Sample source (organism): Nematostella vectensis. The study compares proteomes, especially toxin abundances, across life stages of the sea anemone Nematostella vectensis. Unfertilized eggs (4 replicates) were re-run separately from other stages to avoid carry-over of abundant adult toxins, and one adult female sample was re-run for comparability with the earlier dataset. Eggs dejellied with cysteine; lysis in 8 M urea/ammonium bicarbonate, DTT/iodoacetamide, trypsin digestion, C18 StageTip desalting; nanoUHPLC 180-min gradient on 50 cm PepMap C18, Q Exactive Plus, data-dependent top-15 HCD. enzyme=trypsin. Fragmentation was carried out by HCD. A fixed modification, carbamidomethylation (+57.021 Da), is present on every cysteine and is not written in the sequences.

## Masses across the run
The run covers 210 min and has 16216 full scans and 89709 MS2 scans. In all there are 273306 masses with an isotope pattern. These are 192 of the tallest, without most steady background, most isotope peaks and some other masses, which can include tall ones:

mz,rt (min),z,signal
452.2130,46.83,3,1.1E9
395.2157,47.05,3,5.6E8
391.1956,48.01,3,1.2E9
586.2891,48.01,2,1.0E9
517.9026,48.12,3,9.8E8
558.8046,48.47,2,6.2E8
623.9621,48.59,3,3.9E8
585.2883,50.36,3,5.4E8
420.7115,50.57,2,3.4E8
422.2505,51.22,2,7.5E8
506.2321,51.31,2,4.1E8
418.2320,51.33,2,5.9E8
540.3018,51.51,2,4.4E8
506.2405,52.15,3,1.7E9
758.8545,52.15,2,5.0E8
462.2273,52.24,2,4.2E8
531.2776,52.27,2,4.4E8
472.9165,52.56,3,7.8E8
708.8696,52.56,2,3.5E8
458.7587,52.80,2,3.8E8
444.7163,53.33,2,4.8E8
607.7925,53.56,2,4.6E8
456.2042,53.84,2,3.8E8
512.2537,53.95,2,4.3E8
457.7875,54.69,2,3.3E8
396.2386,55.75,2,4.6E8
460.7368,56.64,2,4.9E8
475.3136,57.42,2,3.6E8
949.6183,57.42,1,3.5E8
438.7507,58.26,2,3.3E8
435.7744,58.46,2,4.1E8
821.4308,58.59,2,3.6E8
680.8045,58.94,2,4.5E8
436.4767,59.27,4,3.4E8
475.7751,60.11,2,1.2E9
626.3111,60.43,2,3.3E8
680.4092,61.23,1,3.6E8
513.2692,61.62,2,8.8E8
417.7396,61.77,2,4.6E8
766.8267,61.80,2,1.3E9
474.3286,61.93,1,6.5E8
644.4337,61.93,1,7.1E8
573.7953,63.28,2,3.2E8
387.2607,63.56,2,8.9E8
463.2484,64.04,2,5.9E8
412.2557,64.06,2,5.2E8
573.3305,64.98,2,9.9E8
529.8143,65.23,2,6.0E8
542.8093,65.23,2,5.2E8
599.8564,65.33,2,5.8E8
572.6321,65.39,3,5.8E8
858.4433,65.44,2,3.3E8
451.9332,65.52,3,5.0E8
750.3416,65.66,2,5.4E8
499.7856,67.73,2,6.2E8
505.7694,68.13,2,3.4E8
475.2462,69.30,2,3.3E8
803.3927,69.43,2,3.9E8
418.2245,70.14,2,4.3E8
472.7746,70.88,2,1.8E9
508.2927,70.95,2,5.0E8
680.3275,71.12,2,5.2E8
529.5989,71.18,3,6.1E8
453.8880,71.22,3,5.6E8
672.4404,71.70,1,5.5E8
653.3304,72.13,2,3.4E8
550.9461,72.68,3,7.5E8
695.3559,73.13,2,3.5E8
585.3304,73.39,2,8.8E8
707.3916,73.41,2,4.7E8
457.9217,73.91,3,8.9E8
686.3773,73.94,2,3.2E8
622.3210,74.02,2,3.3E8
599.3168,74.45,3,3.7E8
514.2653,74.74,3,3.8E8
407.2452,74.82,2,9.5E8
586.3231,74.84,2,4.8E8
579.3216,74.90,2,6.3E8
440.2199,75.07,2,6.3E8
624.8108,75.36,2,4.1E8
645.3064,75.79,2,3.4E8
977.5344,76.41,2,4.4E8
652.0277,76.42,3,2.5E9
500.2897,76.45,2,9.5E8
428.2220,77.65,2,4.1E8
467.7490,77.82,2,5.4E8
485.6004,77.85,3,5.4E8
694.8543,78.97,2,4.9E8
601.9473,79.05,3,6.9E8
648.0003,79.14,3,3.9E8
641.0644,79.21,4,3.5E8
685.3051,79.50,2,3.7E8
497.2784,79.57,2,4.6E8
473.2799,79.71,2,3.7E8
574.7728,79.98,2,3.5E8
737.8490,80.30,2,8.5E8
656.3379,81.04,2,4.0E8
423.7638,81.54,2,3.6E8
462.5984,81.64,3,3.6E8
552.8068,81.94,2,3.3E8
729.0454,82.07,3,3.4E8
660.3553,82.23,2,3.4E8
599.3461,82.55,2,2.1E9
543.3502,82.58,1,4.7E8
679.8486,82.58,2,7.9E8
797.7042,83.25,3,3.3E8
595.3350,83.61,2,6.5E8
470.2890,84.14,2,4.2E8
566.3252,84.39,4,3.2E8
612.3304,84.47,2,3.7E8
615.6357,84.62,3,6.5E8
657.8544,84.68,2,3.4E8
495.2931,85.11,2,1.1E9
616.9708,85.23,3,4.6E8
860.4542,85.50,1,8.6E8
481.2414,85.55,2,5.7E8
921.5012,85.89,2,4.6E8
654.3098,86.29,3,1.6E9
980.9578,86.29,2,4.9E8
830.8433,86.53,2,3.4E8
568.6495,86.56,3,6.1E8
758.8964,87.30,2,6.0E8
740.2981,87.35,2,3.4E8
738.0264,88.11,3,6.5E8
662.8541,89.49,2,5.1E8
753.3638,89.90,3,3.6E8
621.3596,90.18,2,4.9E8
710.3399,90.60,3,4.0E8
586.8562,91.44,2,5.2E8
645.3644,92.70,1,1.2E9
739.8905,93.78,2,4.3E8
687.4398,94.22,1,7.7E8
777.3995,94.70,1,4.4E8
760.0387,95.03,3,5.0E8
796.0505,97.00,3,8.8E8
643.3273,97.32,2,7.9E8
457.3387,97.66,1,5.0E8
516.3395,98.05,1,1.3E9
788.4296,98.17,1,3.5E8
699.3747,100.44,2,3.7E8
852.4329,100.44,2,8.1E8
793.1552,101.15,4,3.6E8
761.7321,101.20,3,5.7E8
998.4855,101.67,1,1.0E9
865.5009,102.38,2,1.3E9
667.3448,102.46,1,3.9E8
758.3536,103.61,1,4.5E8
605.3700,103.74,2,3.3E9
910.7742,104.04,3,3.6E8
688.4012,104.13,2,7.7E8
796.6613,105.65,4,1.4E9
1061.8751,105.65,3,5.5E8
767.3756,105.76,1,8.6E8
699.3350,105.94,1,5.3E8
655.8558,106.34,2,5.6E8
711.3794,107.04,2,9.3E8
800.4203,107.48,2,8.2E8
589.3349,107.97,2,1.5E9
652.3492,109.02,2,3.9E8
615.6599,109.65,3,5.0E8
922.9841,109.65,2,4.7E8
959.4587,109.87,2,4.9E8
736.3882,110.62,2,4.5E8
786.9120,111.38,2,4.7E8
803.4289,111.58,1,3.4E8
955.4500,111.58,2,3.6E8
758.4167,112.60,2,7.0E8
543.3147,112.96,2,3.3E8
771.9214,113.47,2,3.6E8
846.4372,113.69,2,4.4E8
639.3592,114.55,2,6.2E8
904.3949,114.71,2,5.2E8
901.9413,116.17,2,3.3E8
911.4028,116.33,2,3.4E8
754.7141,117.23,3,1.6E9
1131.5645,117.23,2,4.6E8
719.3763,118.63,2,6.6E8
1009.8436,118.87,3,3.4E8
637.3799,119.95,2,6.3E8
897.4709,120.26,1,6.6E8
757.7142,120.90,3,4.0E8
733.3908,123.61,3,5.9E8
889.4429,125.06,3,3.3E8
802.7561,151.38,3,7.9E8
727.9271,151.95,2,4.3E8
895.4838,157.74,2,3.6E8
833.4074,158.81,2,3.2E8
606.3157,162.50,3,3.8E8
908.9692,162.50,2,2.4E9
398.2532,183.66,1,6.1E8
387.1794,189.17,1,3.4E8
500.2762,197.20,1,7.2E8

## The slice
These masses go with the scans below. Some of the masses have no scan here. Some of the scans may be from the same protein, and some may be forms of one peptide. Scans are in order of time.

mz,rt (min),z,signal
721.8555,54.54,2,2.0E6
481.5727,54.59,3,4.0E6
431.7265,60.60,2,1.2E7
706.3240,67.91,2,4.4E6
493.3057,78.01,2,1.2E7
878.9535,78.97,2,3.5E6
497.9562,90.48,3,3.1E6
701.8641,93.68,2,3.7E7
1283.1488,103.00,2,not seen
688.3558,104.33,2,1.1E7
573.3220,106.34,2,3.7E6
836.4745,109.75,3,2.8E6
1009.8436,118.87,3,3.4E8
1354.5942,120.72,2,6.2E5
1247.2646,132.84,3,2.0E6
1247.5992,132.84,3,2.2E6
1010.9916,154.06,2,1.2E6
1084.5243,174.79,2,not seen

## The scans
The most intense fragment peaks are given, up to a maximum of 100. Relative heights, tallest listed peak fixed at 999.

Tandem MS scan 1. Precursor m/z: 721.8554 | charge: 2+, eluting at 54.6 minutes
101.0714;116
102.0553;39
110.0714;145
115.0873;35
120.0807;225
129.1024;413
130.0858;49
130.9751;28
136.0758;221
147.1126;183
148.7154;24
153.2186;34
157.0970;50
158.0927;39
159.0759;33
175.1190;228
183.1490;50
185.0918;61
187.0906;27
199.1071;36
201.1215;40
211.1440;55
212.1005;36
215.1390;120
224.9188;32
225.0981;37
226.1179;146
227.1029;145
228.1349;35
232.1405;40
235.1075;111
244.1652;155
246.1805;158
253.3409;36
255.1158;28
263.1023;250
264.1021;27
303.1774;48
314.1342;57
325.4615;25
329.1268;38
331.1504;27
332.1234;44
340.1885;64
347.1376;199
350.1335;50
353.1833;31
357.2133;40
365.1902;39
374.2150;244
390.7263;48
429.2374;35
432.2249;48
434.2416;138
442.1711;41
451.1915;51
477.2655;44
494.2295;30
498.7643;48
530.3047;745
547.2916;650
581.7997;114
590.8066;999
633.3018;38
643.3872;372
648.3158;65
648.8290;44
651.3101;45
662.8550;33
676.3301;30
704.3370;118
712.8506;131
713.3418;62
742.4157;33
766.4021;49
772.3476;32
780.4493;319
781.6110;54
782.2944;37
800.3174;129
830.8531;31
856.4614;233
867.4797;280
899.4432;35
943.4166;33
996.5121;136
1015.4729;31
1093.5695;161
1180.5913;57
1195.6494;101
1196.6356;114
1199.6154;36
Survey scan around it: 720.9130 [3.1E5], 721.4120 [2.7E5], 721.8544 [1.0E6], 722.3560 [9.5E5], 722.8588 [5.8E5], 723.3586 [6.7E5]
Best match: FDSPESHIGVAQR
Certainty: 0.99
Other candidates: -
Source protein: Cystathionine beta-synthase (NEMVEDRAFT_v1g204029, A7RYI9)
Fragment ions: 175.12 (y1+ +R); 303.18 (y2+ +Q); 374.22 (y3+ +A); 530.30 (y5+ +GV); 643.39 (y6+ +I); 780.45 (y7+ +H); 390.73 (y7++); 867.48 (y8+ +S); 434.24 (y8++); 996.51 (y9+ +E); 498.76 (y9++); 1093.57 (y10+ +P); 547.29 (y10++); 1180.59 (y11+ +S); 590.81 (y11++); 648.32 (y12++ +D); 263.10 (b2+ +FD); 350.13 (b3+ +S); 800.32 (b7+); 158.09 (y1-NH3+); 581.80 (y11-H2O++); 332.12 (b3-H2O+); 235.11 (a2+); 712.85 (precursor-H2O++); 713.34 (precursor-NH3++); 129.10 (internal GV-CO); 157.10 (internal GV); 185.09 (internal SP); 199.11 (internal PE-CO); 225.10 (internal SH); 227.10 (internal PE); 228.13 (internal GVA); 314.13 (internal SPE); 451.19 (internal PESH); 101.07 (Imm-Q); 102.06 (Imm-E); 110.07 (Imm-H); 120.08 (Imm-F)

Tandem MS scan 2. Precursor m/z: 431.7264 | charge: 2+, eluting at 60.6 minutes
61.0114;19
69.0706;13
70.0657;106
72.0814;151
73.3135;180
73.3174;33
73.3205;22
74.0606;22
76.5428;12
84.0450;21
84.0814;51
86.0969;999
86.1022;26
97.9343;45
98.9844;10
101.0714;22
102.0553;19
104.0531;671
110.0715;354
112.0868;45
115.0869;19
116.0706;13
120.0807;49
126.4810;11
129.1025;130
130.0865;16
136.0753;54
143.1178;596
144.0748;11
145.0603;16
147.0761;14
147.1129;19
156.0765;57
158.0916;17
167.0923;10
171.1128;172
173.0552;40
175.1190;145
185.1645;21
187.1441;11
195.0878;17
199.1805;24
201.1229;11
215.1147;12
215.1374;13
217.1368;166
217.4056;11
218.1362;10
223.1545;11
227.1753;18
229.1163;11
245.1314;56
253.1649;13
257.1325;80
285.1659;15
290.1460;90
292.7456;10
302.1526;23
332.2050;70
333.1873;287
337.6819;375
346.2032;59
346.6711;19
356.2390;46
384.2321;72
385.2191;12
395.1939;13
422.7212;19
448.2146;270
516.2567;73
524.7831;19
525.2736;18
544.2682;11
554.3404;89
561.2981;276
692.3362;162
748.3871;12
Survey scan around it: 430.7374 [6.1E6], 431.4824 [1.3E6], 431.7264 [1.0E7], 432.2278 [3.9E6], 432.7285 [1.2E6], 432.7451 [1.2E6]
Best match: GLMLDTGR
Certainty: 0.99
Other candidates: -
Source protein: Beta-hexosaminidase (NEMVEDRAFT_v1g248668, A7T3N0)
Fragment ions: 175.12 (y1+ +R); 333.19 (y3+ +TG); 448.21 (y4+ +D); 561.30 (y5+ +L); 692.34 (y6+ +M); 346.67 (y6++); 171.11 (b2+ +GL); 302.15 (b3+ +M); 158.09 (y1-NH3+); 215.11 (y2-NH3+); 544.27 (y5-NH3+); 143.12 (a2+); 422.72 (precursor-H2O++); 201.12 (internal LD-CO); 217.14 (internal LM-CO); 229.12 (internal LD); 245.13 (internal LM); 74.06 (Imm-T); 86.10 (Imm-L/I); 104.05 (Imm-M); 112.09 (Imm-R-NH3)

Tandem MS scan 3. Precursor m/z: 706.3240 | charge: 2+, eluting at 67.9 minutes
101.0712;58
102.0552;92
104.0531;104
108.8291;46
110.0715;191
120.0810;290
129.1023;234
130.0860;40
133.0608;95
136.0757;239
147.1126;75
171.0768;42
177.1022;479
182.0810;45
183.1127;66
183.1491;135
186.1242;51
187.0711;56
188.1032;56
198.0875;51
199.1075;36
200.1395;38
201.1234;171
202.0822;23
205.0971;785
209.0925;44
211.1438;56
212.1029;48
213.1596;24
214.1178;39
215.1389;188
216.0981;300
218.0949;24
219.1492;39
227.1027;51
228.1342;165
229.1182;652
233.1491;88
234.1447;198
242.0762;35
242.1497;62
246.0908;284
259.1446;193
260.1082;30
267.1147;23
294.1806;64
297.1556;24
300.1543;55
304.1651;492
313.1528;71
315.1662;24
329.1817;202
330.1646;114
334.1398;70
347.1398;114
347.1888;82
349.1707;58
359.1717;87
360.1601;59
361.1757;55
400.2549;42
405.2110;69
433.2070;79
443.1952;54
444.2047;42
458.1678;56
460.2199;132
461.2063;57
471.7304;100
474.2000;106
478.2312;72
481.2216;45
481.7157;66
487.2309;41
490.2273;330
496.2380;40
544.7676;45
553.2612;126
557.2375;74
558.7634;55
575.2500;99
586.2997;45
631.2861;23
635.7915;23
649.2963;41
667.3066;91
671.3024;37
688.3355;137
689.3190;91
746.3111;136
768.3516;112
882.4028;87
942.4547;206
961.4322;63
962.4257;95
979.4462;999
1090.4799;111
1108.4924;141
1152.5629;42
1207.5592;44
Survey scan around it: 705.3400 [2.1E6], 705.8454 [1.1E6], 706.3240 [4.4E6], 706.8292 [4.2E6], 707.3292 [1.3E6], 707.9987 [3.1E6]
Best match: GFVEPNTNGFDSK
Certainty: 0.90
Other candidates: -
Source protein: Cystathionine beta-synthase (NEMVEDRAFT_v1g204029, A7RYI9)
Fragment ions: 147.11 (y1+ +K); 234.14 (y2+ +S); 349.17 (y3+ +D); 496.24 (y4+ +F); 553.26 (y5+ +G); 667.31 (y6+ +N); 768.35 (y7+ +T); 882.40 (y8+ +N); 979.45 (y9+ +P); 490.23 (y9++); 1108.49 (y10+ +E); 1207.56 (y11+ +V); 205.10 (b2+ +GF); 304.17 (b3+ +V); 433.21 (b4+ +E); 129.10 (y1-H2O+); 130.09 (y1-NH3+); 478.23 (y4-H2O+); 649.30 (y6-H2O+); 961.43 (y9-H2O+); 962.43 (y9-NH3+); 481.22 (y9-H2O++); 481.72 (y9-NH3++); 1090.48 (y10-H2O+); 177.10 (a2+); 405.21 (a4+); 188.10 (internal NT-CO); 198.09 (internal NT-H2O); 199.11 (internal EP-CO); 201.12 (internal VE-CO); 209.09 (internal EP-H2O); 212.10 (internal PN); 216.10 (internal NT); 227.10 (internal EP); 229.12 (internal VE); 313.15 (internal PNT); 631.29 (internal PNTNGF); 102.06 (Imm-E); 120.08 (Imm-F)

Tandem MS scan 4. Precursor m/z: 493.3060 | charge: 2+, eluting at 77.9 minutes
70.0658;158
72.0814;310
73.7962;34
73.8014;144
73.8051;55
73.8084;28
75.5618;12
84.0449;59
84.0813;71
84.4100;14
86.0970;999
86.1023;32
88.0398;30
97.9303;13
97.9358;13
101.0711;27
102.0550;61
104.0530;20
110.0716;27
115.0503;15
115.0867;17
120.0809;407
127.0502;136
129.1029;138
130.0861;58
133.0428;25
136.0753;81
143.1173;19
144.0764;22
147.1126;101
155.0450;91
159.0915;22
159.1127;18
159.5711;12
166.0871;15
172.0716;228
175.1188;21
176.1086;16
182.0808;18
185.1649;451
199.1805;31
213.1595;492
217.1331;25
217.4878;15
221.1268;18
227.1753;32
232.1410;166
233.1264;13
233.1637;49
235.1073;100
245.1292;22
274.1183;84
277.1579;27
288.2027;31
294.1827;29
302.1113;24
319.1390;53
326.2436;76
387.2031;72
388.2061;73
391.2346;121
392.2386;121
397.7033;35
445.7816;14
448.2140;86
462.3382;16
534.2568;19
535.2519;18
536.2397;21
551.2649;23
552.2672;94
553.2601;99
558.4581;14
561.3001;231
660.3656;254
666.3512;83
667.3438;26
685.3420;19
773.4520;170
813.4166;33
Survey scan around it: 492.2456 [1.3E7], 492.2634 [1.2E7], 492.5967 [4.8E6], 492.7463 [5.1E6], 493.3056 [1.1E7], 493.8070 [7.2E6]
Best match: VLIVLTDGR
Certainty: 0.80
Other candidates: -
Source protein: VWFA domain-containing protein (NEMVEDRAFT_v1g2784, A7TC56), if the peptide is right
Fragment ions: 175.12 (y1+ +R); 232.14 (y2+ +G); 448.21 (y4+ +TD); 561.30 (y5+ +L); 660.37 (y6+ +V); 773.45 (y7+ +I); 213.16 (b2+ +VL); 326.24 (b3+ +I); 185.16 (a2+); 199.18 (internal LI-CO); 227.18 (internal LI); 72.08 (Imm-V); 86.10 (Imm-L/I); 88.04 (Imm-D)

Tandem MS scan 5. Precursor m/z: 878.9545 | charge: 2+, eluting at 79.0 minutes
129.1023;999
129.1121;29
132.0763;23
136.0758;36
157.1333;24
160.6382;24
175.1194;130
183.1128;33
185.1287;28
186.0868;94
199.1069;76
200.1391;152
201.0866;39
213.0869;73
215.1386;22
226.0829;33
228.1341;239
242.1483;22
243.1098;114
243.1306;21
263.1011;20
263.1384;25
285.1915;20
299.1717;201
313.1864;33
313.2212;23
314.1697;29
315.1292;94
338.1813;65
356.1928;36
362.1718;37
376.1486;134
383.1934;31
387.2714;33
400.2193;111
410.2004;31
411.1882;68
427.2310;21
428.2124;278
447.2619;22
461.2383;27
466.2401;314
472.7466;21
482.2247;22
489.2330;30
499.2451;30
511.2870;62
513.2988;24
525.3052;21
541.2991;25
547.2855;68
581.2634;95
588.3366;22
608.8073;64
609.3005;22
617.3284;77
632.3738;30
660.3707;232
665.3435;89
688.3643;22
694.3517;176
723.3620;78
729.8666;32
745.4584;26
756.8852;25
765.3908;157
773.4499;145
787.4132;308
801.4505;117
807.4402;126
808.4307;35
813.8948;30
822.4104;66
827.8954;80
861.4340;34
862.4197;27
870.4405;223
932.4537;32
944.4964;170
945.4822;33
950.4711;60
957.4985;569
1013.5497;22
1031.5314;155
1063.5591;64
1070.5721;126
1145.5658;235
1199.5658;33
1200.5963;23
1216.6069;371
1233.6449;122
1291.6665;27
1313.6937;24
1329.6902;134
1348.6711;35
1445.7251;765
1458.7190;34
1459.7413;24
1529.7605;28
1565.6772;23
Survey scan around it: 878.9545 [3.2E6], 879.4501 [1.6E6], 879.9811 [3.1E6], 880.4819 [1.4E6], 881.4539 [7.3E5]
Best match: LNAEIANSHILDQYR
Certainty: 0.99
Other candidates: -
Source protein: Cystathionine beta-synthase (NEMVEDRAFT_v1g204029, A7RYI9)
Fragment ions: 175.12 (y1+ +R); 338.18 (y2+ +Y); 466.24 (y3+ +Q); 581.26 (y4+ +D); 694.35 (y5+ +L); 807.44 (y6+ +I); 944.50 (y7+ +H); 472.75 (y7++); 1031.53 (y8+ +S); 1145.57 (y9+ +N); 1216.61 (y10+ +A); 608.81 (y10++); 1329.69 (y11+ +I); 665.34 (y11++); 1458.72 (y12+ +E); 729.87 (y12++); 1529.76 (y13+ +A); 765.39 (y13++); 822.41 (y14++ +N); 228.13 (b2+ +LN); 299.17 (b3+ +A); 428.21 (b4+ +E); 541.30 (b5+ +I); 950.47 (b9+); 1063.56 (b10+ +I); 1291.67 (b12+ +LD); 1199.57 (y10-NH3+); 756.89 (y13-NH3++); 813.89 (y14-NH3++); 410.20 (b4-H2O+); 411.19 (b4-NH3+); 932.45 (b9-H2O+); 200.14 (a2+); 400.22 (a4+); 870.44 (precursor-NH3++); 157.13 (internal IA-CO); 185.13 (internal IA); 186.09 (internal NA); 201.09 (internal AE); 314.17 (internal AEI); 315.13 (internal NAE); 129.11 (Imm-R); 136.08 (Imm-Y)

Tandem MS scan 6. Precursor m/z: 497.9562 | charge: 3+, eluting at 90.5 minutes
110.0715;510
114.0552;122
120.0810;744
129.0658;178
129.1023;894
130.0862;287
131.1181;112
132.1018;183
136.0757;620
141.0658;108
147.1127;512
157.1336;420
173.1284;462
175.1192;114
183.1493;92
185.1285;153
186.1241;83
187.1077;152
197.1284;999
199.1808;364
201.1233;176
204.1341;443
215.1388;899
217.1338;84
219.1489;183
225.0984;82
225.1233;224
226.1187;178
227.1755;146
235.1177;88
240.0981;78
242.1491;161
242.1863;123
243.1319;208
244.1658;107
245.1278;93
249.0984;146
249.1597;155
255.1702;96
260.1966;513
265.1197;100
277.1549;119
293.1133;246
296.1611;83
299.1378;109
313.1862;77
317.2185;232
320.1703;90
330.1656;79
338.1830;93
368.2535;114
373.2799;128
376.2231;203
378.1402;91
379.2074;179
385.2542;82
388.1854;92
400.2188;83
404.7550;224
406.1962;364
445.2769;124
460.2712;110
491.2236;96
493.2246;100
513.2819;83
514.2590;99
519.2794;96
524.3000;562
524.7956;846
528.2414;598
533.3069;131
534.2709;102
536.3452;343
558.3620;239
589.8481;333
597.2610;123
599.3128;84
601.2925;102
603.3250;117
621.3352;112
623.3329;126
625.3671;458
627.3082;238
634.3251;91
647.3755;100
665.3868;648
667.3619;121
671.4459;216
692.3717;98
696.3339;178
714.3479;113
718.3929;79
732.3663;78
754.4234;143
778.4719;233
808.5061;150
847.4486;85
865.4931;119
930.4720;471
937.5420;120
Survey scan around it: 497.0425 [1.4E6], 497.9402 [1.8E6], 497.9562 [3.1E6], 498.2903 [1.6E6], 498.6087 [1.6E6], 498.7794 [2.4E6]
Best match: ELALQEHLLQLGK
Certainty: 0.99
Other candidates: -
Source protein: Beta-hexosaminidase (NEMVEDRAFT_v1g248668, A7T3N0)
Fragment ions: 147.11 (y1+ +K); 204.13 (y2+ +G); 317.22 (y3+ +L); 445.28 (y4+ +Q); 558.36 (y5+ +L); 671.45 (y6+ +L); 808.51 (y7+ +H); 404.76 (y7++); 937.54 (y8+ +E); 533.31 (y9++ +Q); 589.85 (y10++ +L); 625.37 (y11++ +A); 243.13 (b2+ +EL); 524.30 (b9++); 129.10 (y1-H2O+); 130.09 (y1-NH3+); 186.12 (y2-H2O+); 187.11 (y2-NH3+); 460.27 (y8-H2O++); 524.80 (y9-NH3++); 225.12 (b2-H2O+); 296.16 (b3-H2O+); 215.14 (a2+); 313.19 (internal ALQ); 110.07 (Imm-H)

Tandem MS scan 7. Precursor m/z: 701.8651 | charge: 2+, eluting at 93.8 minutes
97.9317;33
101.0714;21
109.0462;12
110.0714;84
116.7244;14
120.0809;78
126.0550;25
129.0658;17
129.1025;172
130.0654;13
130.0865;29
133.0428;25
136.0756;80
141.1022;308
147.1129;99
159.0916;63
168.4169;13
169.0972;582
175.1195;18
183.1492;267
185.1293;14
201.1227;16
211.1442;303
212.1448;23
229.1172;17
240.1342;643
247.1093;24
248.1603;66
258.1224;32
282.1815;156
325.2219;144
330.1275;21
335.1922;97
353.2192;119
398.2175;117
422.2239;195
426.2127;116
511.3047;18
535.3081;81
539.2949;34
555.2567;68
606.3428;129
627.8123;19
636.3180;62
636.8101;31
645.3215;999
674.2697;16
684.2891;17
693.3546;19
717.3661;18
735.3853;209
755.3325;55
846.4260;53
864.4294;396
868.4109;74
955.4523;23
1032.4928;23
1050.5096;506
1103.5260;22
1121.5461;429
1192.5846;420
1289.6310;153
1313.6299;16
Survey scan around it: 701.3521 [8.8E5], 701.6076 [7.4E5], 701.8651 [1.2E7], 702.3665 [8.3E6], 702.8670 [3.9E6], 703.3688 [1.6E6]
Best match: IPAAWEEALSSTK
Certainty: 0.99
Other candidates: -
Source protein: Beta-hexosaminidase (NEMVEDRAFT_v1g248668, A7T3N0)
Fragment ions: 147.11 (y1+ +K); 248.16 (y2+ +T); 335.19 (y3+ +S); 422.22 (y4+ +S); 535.31 (y5+ +L); 606.34 (y6+ +A); 735.39 (y7+ +E); 864.43 (y8+ +E); 1050.51 (y9+ +W); 1121.55 (y10+ +A); 1192.58 (y11+ +A); 1289.63 (y12+ +P); 645.32 (y12++); 211.14 (b2+ +IP); 282.18 (b3+ +A); 353.22 (b4+ +A); 539.29 (b5+ +W); 868.41 (b8+ +EEA); 129.10 (y1-H2O+); 130.09 (y1-NH3+); 846.43 (y8-H2O+); 1032.49 (y9-H2O+); 1103.53 (y10-H2O+); 636.32 (y12-H2O++); 636.81 (y12-NH3++); 183.15 (a2+); 325.22 (a4+); 511.30 (a5+); 693.35 (precursor-NH3++); 141.10 (internal PA-CO); 169.10 (internal PA); 185.13 (internal AL); 201.12 (internal LS); 240.13 (internal PAA); 258.12 (internal AW); 330.13 (internal EEA); 426.21 (internal PAAW); 555.26 (internal PAAWE); 159.09 (Imm-W)

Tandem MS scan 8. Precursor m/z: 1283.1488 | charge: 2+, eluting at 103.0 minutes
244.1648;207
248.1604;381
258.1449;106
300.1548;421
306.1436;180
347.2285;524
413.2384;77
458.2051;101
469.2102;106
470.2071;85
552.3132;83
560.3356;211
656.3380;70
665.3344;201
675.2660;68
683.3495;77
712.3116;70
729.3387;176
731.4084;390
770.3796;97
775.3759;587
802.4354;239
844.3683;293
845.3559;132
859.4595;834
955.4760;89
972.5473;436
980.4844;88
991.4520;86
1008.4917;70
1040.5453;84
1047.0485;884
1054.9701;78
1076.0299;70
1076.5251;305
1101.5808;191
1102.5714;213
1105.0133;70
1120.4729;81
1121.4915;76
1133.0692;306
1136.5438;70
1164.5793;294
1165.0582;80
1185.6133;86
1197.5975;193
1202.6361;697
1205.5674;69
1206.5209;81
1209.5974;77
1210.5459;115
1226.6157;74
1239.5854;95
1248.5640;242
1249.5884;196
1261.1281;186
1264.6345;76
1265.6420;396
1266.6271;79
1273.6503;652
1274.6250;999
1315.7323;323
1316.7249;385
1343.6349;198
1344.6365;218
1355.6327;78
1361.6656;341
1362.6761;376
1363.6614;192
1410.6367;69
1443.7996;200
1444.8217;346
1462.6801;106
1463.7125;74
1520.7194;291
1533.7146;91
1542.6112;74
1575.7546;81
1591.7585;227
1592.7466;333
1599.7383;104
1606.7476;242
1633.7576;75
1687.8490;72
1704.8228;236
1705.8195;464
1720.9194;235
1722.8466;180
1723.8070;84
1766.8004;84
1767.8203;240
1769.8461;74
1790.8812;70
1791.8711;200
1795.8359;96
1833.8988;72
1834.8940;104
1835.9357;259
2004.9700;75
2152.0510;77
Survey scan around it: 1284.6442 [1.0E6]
Best match: IGELSNDDFEKITELGAGNGGVVTK isolated at M+2
Certainty: 0.99
Other candidates: -
Source protein: mitogen-activated protein kinase kinase (NEMVEDRAFT_v1g91949, A7RSF4)
Fragment ions: 248.16 (y2+ +TK); 347.23 (y3+ +V); 560.34 (y6+ +GGV); 731.41 (y8+ +GN); 802.44 (y9+ +A); 859.46 (y10+ +G); 972.55 (y11+ +L); 1101.58 (y12+ +E); 1202.64 (y13+ +T); 1315.73 (y14+ +I); 1443.80 (y15+ +K); 1076.03 (y21++); 300.15 (b3+ +IGE); 413.24 (b4+ +L); 729.34 (b7+ +SND); 844.37 (b8+ +D); 991.45 (b9+ +F); 1120.47 (b10+ +E); 1248.56 (b11+ +K); 1361.67 (b12+ +I); 1462.68 (b13+ +T); 1591.76 (b14+ +E); 1704.82 (b15+ +L); 1185.61 (y13-NH3+); 712.31 (b7-NH3+); 1343.63 (b12-H2O+); 1344.64 (b12-NH3+); 1273.65 (precursor-NH3++); 1076.53 (y21++ 13C); 1316.72 (y14+ 13C); 1362.68 (b12+ 13C); 1705.82 (b15+ 13C)

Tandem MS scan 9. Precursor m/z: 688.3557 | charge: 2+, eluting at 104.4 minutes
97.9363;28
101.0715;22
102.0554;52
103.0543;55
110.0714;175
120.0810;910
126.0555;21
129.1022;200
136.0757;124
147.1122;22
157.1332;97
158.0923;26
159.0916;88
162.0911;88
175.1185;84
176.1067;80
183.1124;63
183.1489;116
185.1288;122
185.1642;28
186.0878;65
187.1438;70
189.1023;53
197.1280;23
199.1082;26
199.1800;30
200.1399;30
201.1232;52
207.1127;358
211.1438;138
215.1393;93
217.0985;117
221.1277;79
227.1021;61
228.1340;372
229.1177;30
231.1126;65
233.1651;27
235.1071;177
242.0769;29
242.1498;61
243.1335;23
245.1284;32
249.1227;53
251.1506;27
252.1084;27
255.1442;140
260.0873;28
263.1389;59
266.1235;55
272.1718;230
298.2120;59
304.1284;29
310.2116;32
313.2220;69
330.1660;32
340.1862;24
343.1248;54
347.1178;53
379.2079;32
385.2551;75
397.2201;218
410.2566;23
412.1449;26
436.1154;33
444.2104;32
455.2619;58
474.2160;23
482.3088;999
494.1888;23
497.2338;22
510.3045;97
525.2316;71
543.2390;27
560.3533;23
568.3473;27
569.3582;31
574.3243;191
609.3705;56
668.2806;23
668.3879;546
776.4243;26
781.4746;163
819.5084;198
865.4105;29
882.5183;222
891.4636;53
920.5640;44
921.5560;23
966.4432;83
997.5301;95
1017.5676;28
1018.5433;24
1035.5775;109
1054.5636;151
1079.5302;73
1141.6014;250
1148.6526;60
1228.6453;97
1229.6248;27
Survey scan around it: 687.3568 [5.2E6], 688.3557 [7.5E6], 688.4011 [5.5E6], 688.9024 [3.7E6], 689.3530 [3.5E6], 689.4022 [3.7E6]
Best match: FSSGDTLWPLPR
Certainty: 0.99
Other candidates: -
Source protein: Beta-hexosaminidase (NEMVEDRAFT_v1g248668, A7T3N0)
Fragment ions: 175.12 (y1+ +R); 272.17 (y2+ +P); 385.26 (y3+ +L); 482.31 (y4+ +P); 668.39 (y5+ +W); 781.47 (y6+ +L); 882.52 (y7+ +T); 1054.56 (y9+ +GD); 1141.60 (y10+ +S); 1228.65 (y11+ +S); 235.11 (b2+ +FS); 494.19 (b5+ +SGD); 158.09 (y1-NH3+); 255.14 (y2-NH3+); 217.10 (b2-H2O+); 304.13 (b3-H2O+); 207.11 (a2+); 183.15 (internal PL-CO); 187.14 (internal TL-CO); 197.13 (internal TL-H2O); 211.14 (internal PL); 215.14 (internal TL); 242.08 (internal SGD-H2O); 260.09 (internal SGD); 330.17 (internal DTL); 347.12 (internal SSGD); 397.22 (internal LWP); 510.30 (internal LWPL); 120.08 (Imm-F); 159.09 (Imm-W)

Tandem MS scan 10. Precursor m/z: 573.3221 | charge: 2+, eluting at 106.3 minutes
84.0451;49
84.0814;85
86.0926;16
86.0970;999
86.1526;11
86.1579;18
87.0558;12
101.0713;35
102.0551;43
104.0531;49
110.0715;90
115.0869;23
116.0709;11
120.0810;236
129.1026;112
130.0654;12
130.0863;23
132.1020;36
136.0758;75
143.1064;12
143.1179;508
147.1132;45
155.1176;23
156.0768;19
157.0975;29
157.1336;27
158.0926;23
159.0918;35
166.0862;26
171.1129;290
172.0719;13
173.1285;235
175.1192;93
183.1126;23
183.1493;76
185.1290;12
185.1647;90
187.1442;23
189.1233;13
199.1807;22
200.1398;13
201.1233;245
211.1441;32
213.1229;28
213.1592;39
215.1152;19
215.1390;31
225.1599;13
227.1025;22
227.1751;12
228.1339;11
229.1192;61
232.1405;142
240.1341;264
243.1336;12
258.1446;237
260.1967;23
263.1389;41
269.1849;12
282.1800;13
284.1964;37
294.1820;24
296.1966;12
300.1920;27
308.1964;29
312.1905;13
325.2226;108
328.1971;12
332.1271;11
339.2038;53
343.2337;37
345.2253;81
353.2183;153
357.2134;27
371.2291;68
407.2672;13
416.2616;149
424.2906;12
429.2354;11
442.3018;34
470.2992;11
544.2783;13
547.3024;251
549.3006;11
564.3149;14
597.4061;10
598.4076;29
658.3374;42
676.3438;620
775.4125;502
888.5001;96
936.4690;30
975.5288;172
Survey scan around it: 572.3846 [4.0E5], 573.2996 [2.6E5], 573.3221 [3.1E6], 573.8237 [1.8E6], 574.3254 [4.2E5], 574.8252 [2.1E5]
Best match: GLSLVEMAIGR
Certainty: 0.99
Other candidates: -
Source protein: mitogen-activated protein kinase kinase (NEMVEDRAFT_v1g91949, A7RSF4)
Fragment ions: 175.12 (y1+ +R); 232.14 (y2+ +G); 345.23 (y3+ +I); 416.26 (y4+ +A); 547.30 (y5+ +M); 676.34 (y6+ +E); 775.41 (y7+ +V); 888.50 (y8+ +L); 975.53 (y9+ +S); 171.11 (b2+ +GL); 258.14 (b3+ +S); 371.23 (b4+ +L); 470.30 (b5+ +V); 158.09 (y1-NH3+); 215.12 (y2-NH3+); 328.20 (y3-NH3+); 658.34 (y6-H2O+); 240.13 (b3-H2O+); 353.22 (b4-H2O+); 143.12 (a2+); 343.23 (a4+); 442.30 (a5+); 564.31 (precursor-H2O++); 157.13 (internal AI-CO); 173.13 (internal LS-CO); 183.11 (internal LS-H2O); 185.13 (internal AI); 185.16 (internal LV-CO); 201.12 (internal LS); 213.16 (internal LV); 229.12 (internal VE); 282.18 (internal SLV-H2O); 300.19 (internal SLV); 332.13 (internal EMA); 429.24 (internal SLVE); 84.05 (Imm-E-H2O); 86.10 (Imm-L/I); 102.06 (Imm-E); 104.05 (Imm-M)

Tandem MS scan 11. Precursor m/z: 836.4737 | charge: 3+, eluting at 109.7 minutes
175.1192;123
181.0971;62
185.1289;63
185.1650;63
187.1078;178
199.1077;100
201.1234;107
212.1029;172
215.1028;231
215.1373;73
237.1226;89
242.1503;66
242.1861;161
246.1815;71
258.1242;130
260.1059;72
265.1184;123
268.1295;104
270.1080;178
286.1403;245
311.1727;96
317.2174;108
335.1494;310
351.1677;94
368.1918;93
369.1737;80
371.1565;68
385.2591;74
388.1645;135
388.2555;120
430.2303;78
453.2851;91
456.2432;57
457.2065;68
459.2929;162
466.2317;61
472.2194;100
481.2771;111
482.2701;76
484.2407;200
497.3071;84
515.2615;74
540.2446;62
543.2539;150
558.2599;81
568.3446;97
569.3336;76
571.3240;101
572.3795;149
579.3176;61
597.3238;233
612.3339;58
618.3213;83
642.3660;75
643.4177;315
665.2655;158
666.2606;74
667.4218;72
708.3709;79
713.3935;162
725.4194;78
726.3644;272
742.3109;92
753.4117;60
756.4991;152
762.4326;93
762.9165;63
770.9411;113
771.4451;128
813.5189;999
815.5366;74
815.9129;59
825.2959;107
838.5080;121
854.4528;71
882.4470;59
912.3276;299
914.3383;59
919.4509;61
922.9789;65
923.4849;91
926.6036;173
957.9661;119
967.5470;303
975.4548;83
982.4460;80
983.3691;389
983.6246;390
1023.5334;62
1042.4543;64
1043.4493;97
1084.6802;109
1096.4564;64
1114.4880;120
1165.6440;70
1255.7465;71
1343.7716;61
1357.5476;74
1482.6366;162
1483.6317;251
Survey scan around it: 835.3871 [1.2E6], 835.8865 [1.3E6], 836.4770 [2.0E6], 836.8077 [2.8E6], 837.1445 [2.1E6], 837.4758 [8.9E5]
Best match: LKPGDTLIEPTSGNTGIGLALAAAVK
Certainty: 0.99
Other candidates: -
Source protein: Cystathionine beta-synthase (NEMVEDRAFT_v1g204029, A7RYI9)
Fragment ions: 246.18 (y2+ +VK); 317.22 (y3+ +A); 388.26 (y4+ +A); 459.29 (y5+ +A); 572.38 (y6+ +L); 643.42 (y7+ +A); 756.50 (y8+ +L); 813.52 (y9+ +G); 926.60 (y10+ +I); 983.62 (y11+ +G); 1084.68 (y12+ +T); 1255.75 (y14+ +GN); 770.94 (y17++ +PTS); 242.19 (b2+ +LK); 612.33 (b6+); 725.42 (b7+ +L); 838.51 (b8+ +I); 967.55 (b9+ +E); 1165.64 (b11+ +PT); 762.43 (y17-NH3++); 242.15 (internal GLA); 268.13 (internal PTS-H2O); 270.11 (internal PGD); 286.14 (internal PTS); 371.16 (internal PGDT); 457.21 (internal PTSGN); 484.24 (internal PGDTL); 597.32 (internal PGDTLI); 771.45 (y17++ 13C)

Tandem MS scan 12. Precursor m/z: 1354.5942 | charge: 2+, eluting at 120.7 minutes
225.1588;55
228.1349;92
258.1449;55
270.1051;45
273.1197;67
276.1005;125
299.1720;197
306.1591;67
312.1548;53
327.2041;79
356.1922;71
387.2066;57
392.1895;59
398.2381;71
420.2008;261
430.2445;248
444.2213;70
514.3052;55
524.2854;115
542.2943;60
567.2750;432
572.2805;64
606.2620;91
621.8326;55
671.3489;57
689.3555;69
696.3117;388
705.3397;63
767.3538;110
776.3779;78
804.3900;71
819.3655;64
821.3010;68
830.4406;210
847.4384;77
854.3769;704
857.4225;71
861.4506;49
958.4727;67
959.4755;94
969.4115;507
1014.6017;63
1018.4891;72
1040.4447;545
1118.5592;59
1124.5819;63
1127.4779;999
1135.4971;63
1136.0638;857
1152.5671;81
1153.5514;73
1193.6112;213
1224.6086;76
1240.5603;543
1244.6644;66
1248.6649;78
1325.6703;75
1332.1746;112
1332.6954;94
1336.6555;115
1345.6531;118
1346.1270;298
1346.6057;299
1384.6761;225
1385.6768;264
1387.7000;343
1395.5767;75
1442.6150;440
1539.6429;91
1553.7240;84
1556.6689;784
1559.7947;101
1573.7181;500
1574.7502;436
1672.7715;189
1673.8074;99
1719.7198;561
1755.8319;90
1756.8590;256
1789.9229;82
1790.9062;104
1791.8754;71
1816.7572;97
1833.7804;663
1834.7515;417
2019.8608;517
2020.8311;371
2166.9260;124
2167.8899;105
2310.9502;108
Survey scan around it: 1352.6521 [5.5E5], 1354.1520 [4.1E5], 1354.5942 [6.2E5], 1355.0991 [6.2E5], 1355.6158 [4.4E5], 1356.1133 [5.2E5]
Best match: AVVGAGSFWNYNSDLSADSAEFNMR
Certainty: 0.90
Other candidates: -
Source protein: Beta-hexosaminidase (NEMVEDRAFT_v1g248668, A7T3N0)
Fragment ions: 306.16 (y2+ +MR); 420.20 (y3+ +N); 567.28 (y4+ +F); 696.31 (y5+ +E); 767.35 (y6+ +A); 854.38 (y7+ +S); 969.41 (y8+ +D); 1040.44 (y9+ +A); 1127.48 (y10+ +S); 1240.56 (y11+ +L); 1442.62 (y13+ +SD); 1556.67 (y14+ +N); 1719.72 (y15+ +Y); 1833.78 (y16+ +N); 2019.86 (y17+ +W); 2166.93 (y18+ +F); 2310.95 (y20+ +GS); 327.20 (b4+); 398.24 (b5+ +A); 542.29 (b7+ +GS); 689.36 (b8+ +F); 1152.57 (b11+ +WNY); 1539.64 (y14-NH3+); 1816.76 (y16-NH3+); 524.29 (b7-H2O+); 671.35 (b8-H2O+); 857.42 (b9-H2O+); 228.13 (internal VGA); 273.12 (internal GAGS)

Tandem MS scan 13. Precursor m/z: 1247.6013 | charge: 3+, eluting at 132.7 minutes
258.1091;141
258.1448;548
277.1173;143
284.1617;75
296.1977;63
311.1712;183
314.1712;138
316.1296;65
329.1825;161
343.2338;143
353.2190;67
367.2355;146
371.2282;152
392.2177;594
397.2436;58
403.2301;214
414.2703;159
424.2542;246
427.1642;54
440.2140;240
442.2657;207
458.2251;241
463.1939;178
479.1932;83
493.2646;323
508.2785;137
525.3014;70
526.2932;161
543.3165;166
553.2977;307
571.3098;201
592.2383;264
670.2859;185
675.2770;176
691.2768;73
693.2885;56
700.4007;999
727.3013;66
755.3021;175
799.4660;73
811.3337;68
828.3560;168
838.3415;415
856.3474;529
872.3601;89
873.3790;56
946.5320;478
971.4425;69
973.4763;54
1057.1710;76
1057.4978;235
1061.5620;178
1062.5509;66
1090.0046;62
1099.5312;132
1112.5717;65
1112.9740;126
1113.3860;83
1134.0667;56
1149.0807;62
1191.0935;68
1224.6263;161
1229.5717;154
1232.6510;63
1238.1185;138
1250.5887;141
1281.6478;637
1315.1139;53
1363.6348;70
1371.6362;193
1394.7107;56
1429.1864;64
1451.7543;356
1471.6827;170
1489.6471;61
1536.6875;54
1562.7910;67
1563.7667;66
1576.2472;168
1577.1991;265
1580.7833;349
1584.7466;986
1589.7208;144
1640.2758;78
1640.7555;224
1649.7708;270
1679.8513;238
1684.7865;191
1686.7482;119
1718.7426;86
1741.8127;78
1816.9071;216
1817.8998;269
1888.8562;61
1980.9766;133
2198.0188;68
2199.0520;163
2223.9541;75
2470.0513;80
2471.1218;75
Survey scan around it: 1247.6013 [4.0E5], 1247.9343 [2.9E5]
Best match: GSILAEPESLNESDVSMYHVEGIGYDFVPTVLDR isolated at M+2
Certainty: 0.99
Other candidates: -
Source protein: Cystathionine beta-synthase (NEMVEDRAFT_v1g204029, A7RYI9)
Fragment ions: 403.23 (y3+ +LDR); 700.40 (y6+ +PTV); 799.47 (y7+ +V); 946.53 (y8+ +F); 1061.56 (y9+ +D); 1224.63 (y10+ +Y); 1281.65 (y11+ +G); 1451.75 (y13+ +GI); 1580.78 (y14+ +E); 1679.85 (y15+ +V); 1816.91 (y16+ +H); 1099.53 (y19++ +SMY); 1149.08 (y20++ +V); 1371.64 (y24++); 1471.68 (y26++ +SL); 1584.75 (y28++ +PE); 1684.79 (y30++ +AE); 258.14 (b3+ +GSI); 371.23 (b4+ +L); 442.27 (b5+ +A); 571.31 (b6+ +E); 1229.57 (b23++); 1562.79 (y14-H2O+); 1563.77 (y14-NH3+); 1576.25 (y28-NH3++); 1640.28 (y29-H2O++); 1640.76 (y29-NH3++); 353.22 (b4-H2O+); 424.25 (b5-H2O+); 553.30 (b6-H2O+); 1741.81 (b17-H2O+); 343.23 (a4+); 414.27 (a5+); 543.32 (a6+); 314.17 (internal LAE); 397.24 (internal VPTV); 1817.90 (y16+ 13C)

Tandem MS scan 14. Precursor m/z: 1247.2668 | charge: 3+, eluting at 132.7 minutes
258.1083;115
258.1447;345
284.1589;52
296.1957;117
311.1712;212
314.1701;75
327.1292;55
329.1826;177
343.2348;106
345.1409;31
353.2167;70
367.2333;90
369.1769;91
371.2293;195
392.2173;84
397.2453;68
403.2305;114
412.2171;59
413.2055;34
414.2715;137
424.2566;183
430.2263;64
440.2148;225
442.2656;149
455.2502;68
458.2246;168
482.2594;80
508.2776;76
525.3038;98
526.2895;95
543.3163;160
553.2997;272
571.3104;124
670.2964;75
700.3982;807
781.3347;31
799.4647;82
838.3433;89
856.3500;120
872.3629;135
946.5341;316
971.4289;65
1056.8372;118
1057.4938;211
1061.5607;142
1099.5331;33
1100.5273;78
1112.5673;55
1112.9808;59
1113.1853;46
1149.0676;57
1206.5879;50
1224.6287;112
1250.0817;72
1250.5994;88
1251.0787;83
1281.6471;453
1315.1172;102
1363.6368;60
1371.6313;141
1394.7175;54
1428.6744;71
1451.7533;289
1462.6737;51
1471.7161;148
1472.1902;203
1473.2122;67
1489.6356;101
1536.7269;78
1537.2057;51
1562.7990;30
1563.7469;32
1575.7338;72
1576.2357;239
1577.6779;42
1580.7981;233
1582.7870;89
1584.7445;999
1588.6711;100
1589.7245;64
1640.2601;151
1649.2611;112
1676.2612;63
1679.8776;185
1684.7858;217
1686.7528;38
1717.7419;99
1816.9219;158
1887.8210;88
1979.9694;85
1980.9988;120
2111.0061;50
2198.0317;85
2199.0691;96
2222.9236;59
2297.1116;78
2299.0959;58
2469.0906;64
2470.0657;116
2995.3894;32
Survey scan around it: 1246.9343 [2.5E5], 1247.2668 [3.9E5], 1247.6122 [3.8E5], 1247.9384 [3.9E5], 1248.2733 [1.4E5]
Best match: GSILAEPESLNESDVSMYHVEGIGYDFVPTVLDR isolated at M+1
Certainty: 0.99
Other candidates: -
Source protein: Cystathionine beta-synthase (NEMVEDRAFT_v1g204029, A7RYI9)
Fragment ions: 403.23 (y3+ +LDR); 700.40 (y6+ +PTV); 799.46 (y7+ +V); 946.53 (y8+ +F); 1061.56 (y9+ +D); 1224.63 (y10+ +Y); 1281.65 (y11+ +G); 1394.72 (y12+ +I); 1451.75 (y13+ +G); 1580.80 (y14+ +E); 1679.88 (y15+ +V); 1816.92 (y16+ +H); 1979.97 (y17+ +Y); 2111.01 (y18+ +M); 2198.03 (y19+ +S); 1099.53 (y19++); 2297.11 (y20+ +V); 1149.07 (y20++); 1206.59 (y21++ +D); 1250.08 (y22++ +S); 1371.63 (y24++ +NE); 1471.72 (y26++ +SL); 1584.74 (y28++ +PE); 1649.26 (y29++ +E); 1684.79 (y30++ +A); 258.14 (b3+ +GSI); 371.23 (b4+ +L); 442.27 (b5+ +A); 571.31 (b6+ +E); 1562.80 (y14-H2O+); 1563.75 (y14-NH3+); 1462.67 (y26-H2O++); 1575.73 (y28-H2O++); 1576.24 (y28-NH3++); 1640.26 (y29-H2O++); 1676.26 (y30-NH3++); 353.22 (b4-H2O+); 424.26 (b5-H2O+); 553.30 (b6-H2O+); 343.23 (a4+); 414.27 (a5+); 543.32 (a6+); 314.17 (internal LAE); 397.25 (internal VPTV); 526.29 (internal PTVLD)

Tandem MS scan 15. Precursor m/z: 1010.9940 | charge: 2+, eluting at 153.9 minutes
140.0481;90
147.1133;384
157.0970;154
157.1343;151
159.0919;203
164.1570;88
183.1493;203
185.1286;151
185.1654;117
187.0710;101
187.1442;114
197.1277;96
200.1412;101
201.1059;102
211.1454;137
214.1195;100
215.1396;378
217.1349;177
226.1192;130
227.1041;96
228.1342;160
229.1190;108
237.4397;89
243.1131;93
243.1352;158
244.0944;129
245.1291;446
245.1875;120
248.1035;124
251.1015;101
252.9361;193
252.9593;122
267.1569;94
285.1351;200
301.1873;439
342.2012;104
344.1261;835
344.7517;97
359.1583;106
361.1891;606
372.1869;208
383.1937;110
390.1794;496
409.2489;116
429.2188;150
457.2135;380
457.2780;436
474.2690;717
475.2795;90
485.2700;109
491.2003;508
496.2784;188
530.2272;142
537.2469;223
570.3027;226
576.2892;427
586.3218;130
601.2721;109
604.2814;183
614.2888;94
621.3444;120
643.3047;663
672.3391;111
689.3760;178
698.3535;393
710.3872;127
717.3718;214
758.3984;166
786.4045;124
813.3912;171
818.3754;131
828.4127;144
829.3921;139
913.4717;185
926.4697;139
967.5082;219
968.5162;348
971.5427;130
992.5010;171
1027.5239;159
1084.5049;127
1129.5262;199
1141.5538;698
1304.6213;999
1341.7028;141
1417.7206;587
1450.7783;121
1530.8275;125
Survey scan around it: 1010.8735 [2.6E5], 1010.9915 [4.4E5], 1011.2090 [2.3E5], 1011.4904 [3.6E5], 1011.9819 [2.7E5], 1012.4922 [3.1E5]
Best match: FPMDLLYNTLDAMSYVK
Certainty: 0.99
Other candidates: -
Source protein: Beta-hexosaminidase (NEMVEDRAFT_v1g248668, A7T3N0)
Fragment ions: 147.11 (y1+ +K); 409.25 (y3+ +YV); 496.28 (y4+ +S); 698.35 (y6+ +AM); 813.39 (y7+ +D); 926.47 (y8+ +L); 1027.52 (y9+ +T); 1141.55 (y10+ +N); 1304.62 (y11+ +Y); 1417.72 (y12+ +L); 245.13 (b2+ +FP); 491.20 (b4+ +MD); 604.28 (b5+ +L); 717.37 (b6+ +L); 217.13 (a2+); 576.29 (a5+); 689.38 (a6+); 342.20 (internal DLL); 344.13 (internal PMD); 457.21 (internal PMDL)

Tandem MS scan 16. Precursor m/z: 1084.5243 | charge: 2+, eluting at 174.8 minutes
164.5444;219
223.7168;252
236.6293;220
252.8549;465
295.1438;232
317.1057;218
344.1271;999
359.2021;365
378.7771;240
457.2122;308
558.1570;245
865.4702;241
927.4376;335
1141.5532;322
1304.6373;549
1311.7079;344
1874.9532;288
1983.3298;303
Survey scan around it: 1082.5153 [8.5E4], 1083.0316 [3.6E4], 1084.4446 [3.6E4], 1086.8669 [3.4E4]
Best match: FFPMDLLYNTLDAMSYVK
Certainty: 0.60
Other candidates: -
Source protein: Beta-hexosaminidase (NEMVEDRAFT_v1g248668, A7T3N0), if the peptide is right
Fragment ions: 1304.64 (y11+); 295.14 (b2+ +FF); 1141.55 (b9+)

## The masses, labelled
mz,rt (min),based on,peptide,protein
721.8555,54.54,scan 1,FDSPESHIGVAQR,Cystathionine beta-synthase (A7RYI9)
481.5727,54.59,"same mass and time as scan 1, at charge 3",FDSPESHIGVAQR,Cystathionine beta-synthase (A7RYI9)
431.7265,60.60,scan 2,GLMLDTGR,Beta-hexosaminidase (A7T3N0)
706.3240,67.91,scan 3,GFVEPNTNGFDSK,Cystathionine beta-synthase (A7RYI9)
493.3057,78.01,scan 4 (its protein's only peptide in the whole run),VLIVLTDGR (uncertain),"VWFA domain-containing protein (A7TC56), if the peptide is right (rests on one peptide)"
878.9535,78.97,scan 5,LNAEIANSHILDQYR,Cystathionine beta-synthase (A7RYI9)
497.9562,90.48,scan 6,ELALQEHLLQLGK,Beta-hexosaminidase (A7T3N0)
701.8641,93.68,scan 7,IPAAWEEALSSTK,Beta-hexosaminidase (A7T3N0)
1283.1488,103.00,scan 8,IGELSNDDFEKITELGAGNGGVVTK isolated at M+2,mitogen-activated protein kinase kinase (A7RSF4)
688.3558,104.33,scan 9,FSSGDTLWPLPR,Beta-hexosaminidase (A7T3N0)
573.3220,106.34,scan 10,GLSLVEMAIGR,mitogen-activated protein kinase kinase (A7RSF4)
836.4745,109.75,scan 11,LKPGDTLIEPTSGNTGIGLALAAAVK,Cystathionine beta-synthase (A7RYI9)
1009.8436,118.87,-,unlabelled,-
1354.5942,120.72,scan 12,AVVGAGSFWNYNSDLSADSAEFNMR,Beta-hexosaminidase (A7T3N0)
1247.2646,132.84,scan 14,GSILAEPESLNESDVSMYHVEGIGYDFVPTVLDR isolated at M+1,Cystathionine beta-synthase (A7RYI9)
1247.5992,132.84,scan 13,GSILAEPESLNESDVSMYHVEGIGYDFVPTVLDR isolated at M+2,Cystathionine beta-synthase (A7RYI9)
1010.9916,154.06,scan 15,FPMDLLYNTLDAMSYVK,Beta-hexosaminidase (A7T3N0)
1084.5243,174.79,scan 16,FFPMDLLYNTLDAMSYVK (uncertain),"Beta-hexosaminidase (A7T3N0), if the peptide is right"

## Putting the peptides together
- Scans 1, 3, 5, 11, 13 and 14: 5 peptides of Cystathionine beta-synthase (NEMVEDRAFT_v1g204029, A7RYI9). These scans cover residues 118-143, 179-206, 266-299 and 377-389 of its 535 residues.
- Scans 2, 6, 7, 9, 12 and 15: 6 peptides of Beta-hexosaminidase (NEMVEDRAFT_v1g248668, A7T3N0). These scans cover residues 28-39, 169-176, 179-195, 328-353 and 467-491 of its 525 residues. Scan 16 may belong here too.
- Scans 8 and 10: 2 peptides of mitogen-activated protein kinase kinase (NEMVEDRAFT_v1g91949, A7RSF4). These scans cover residues 31-55 and 221-231 of its 357 residues.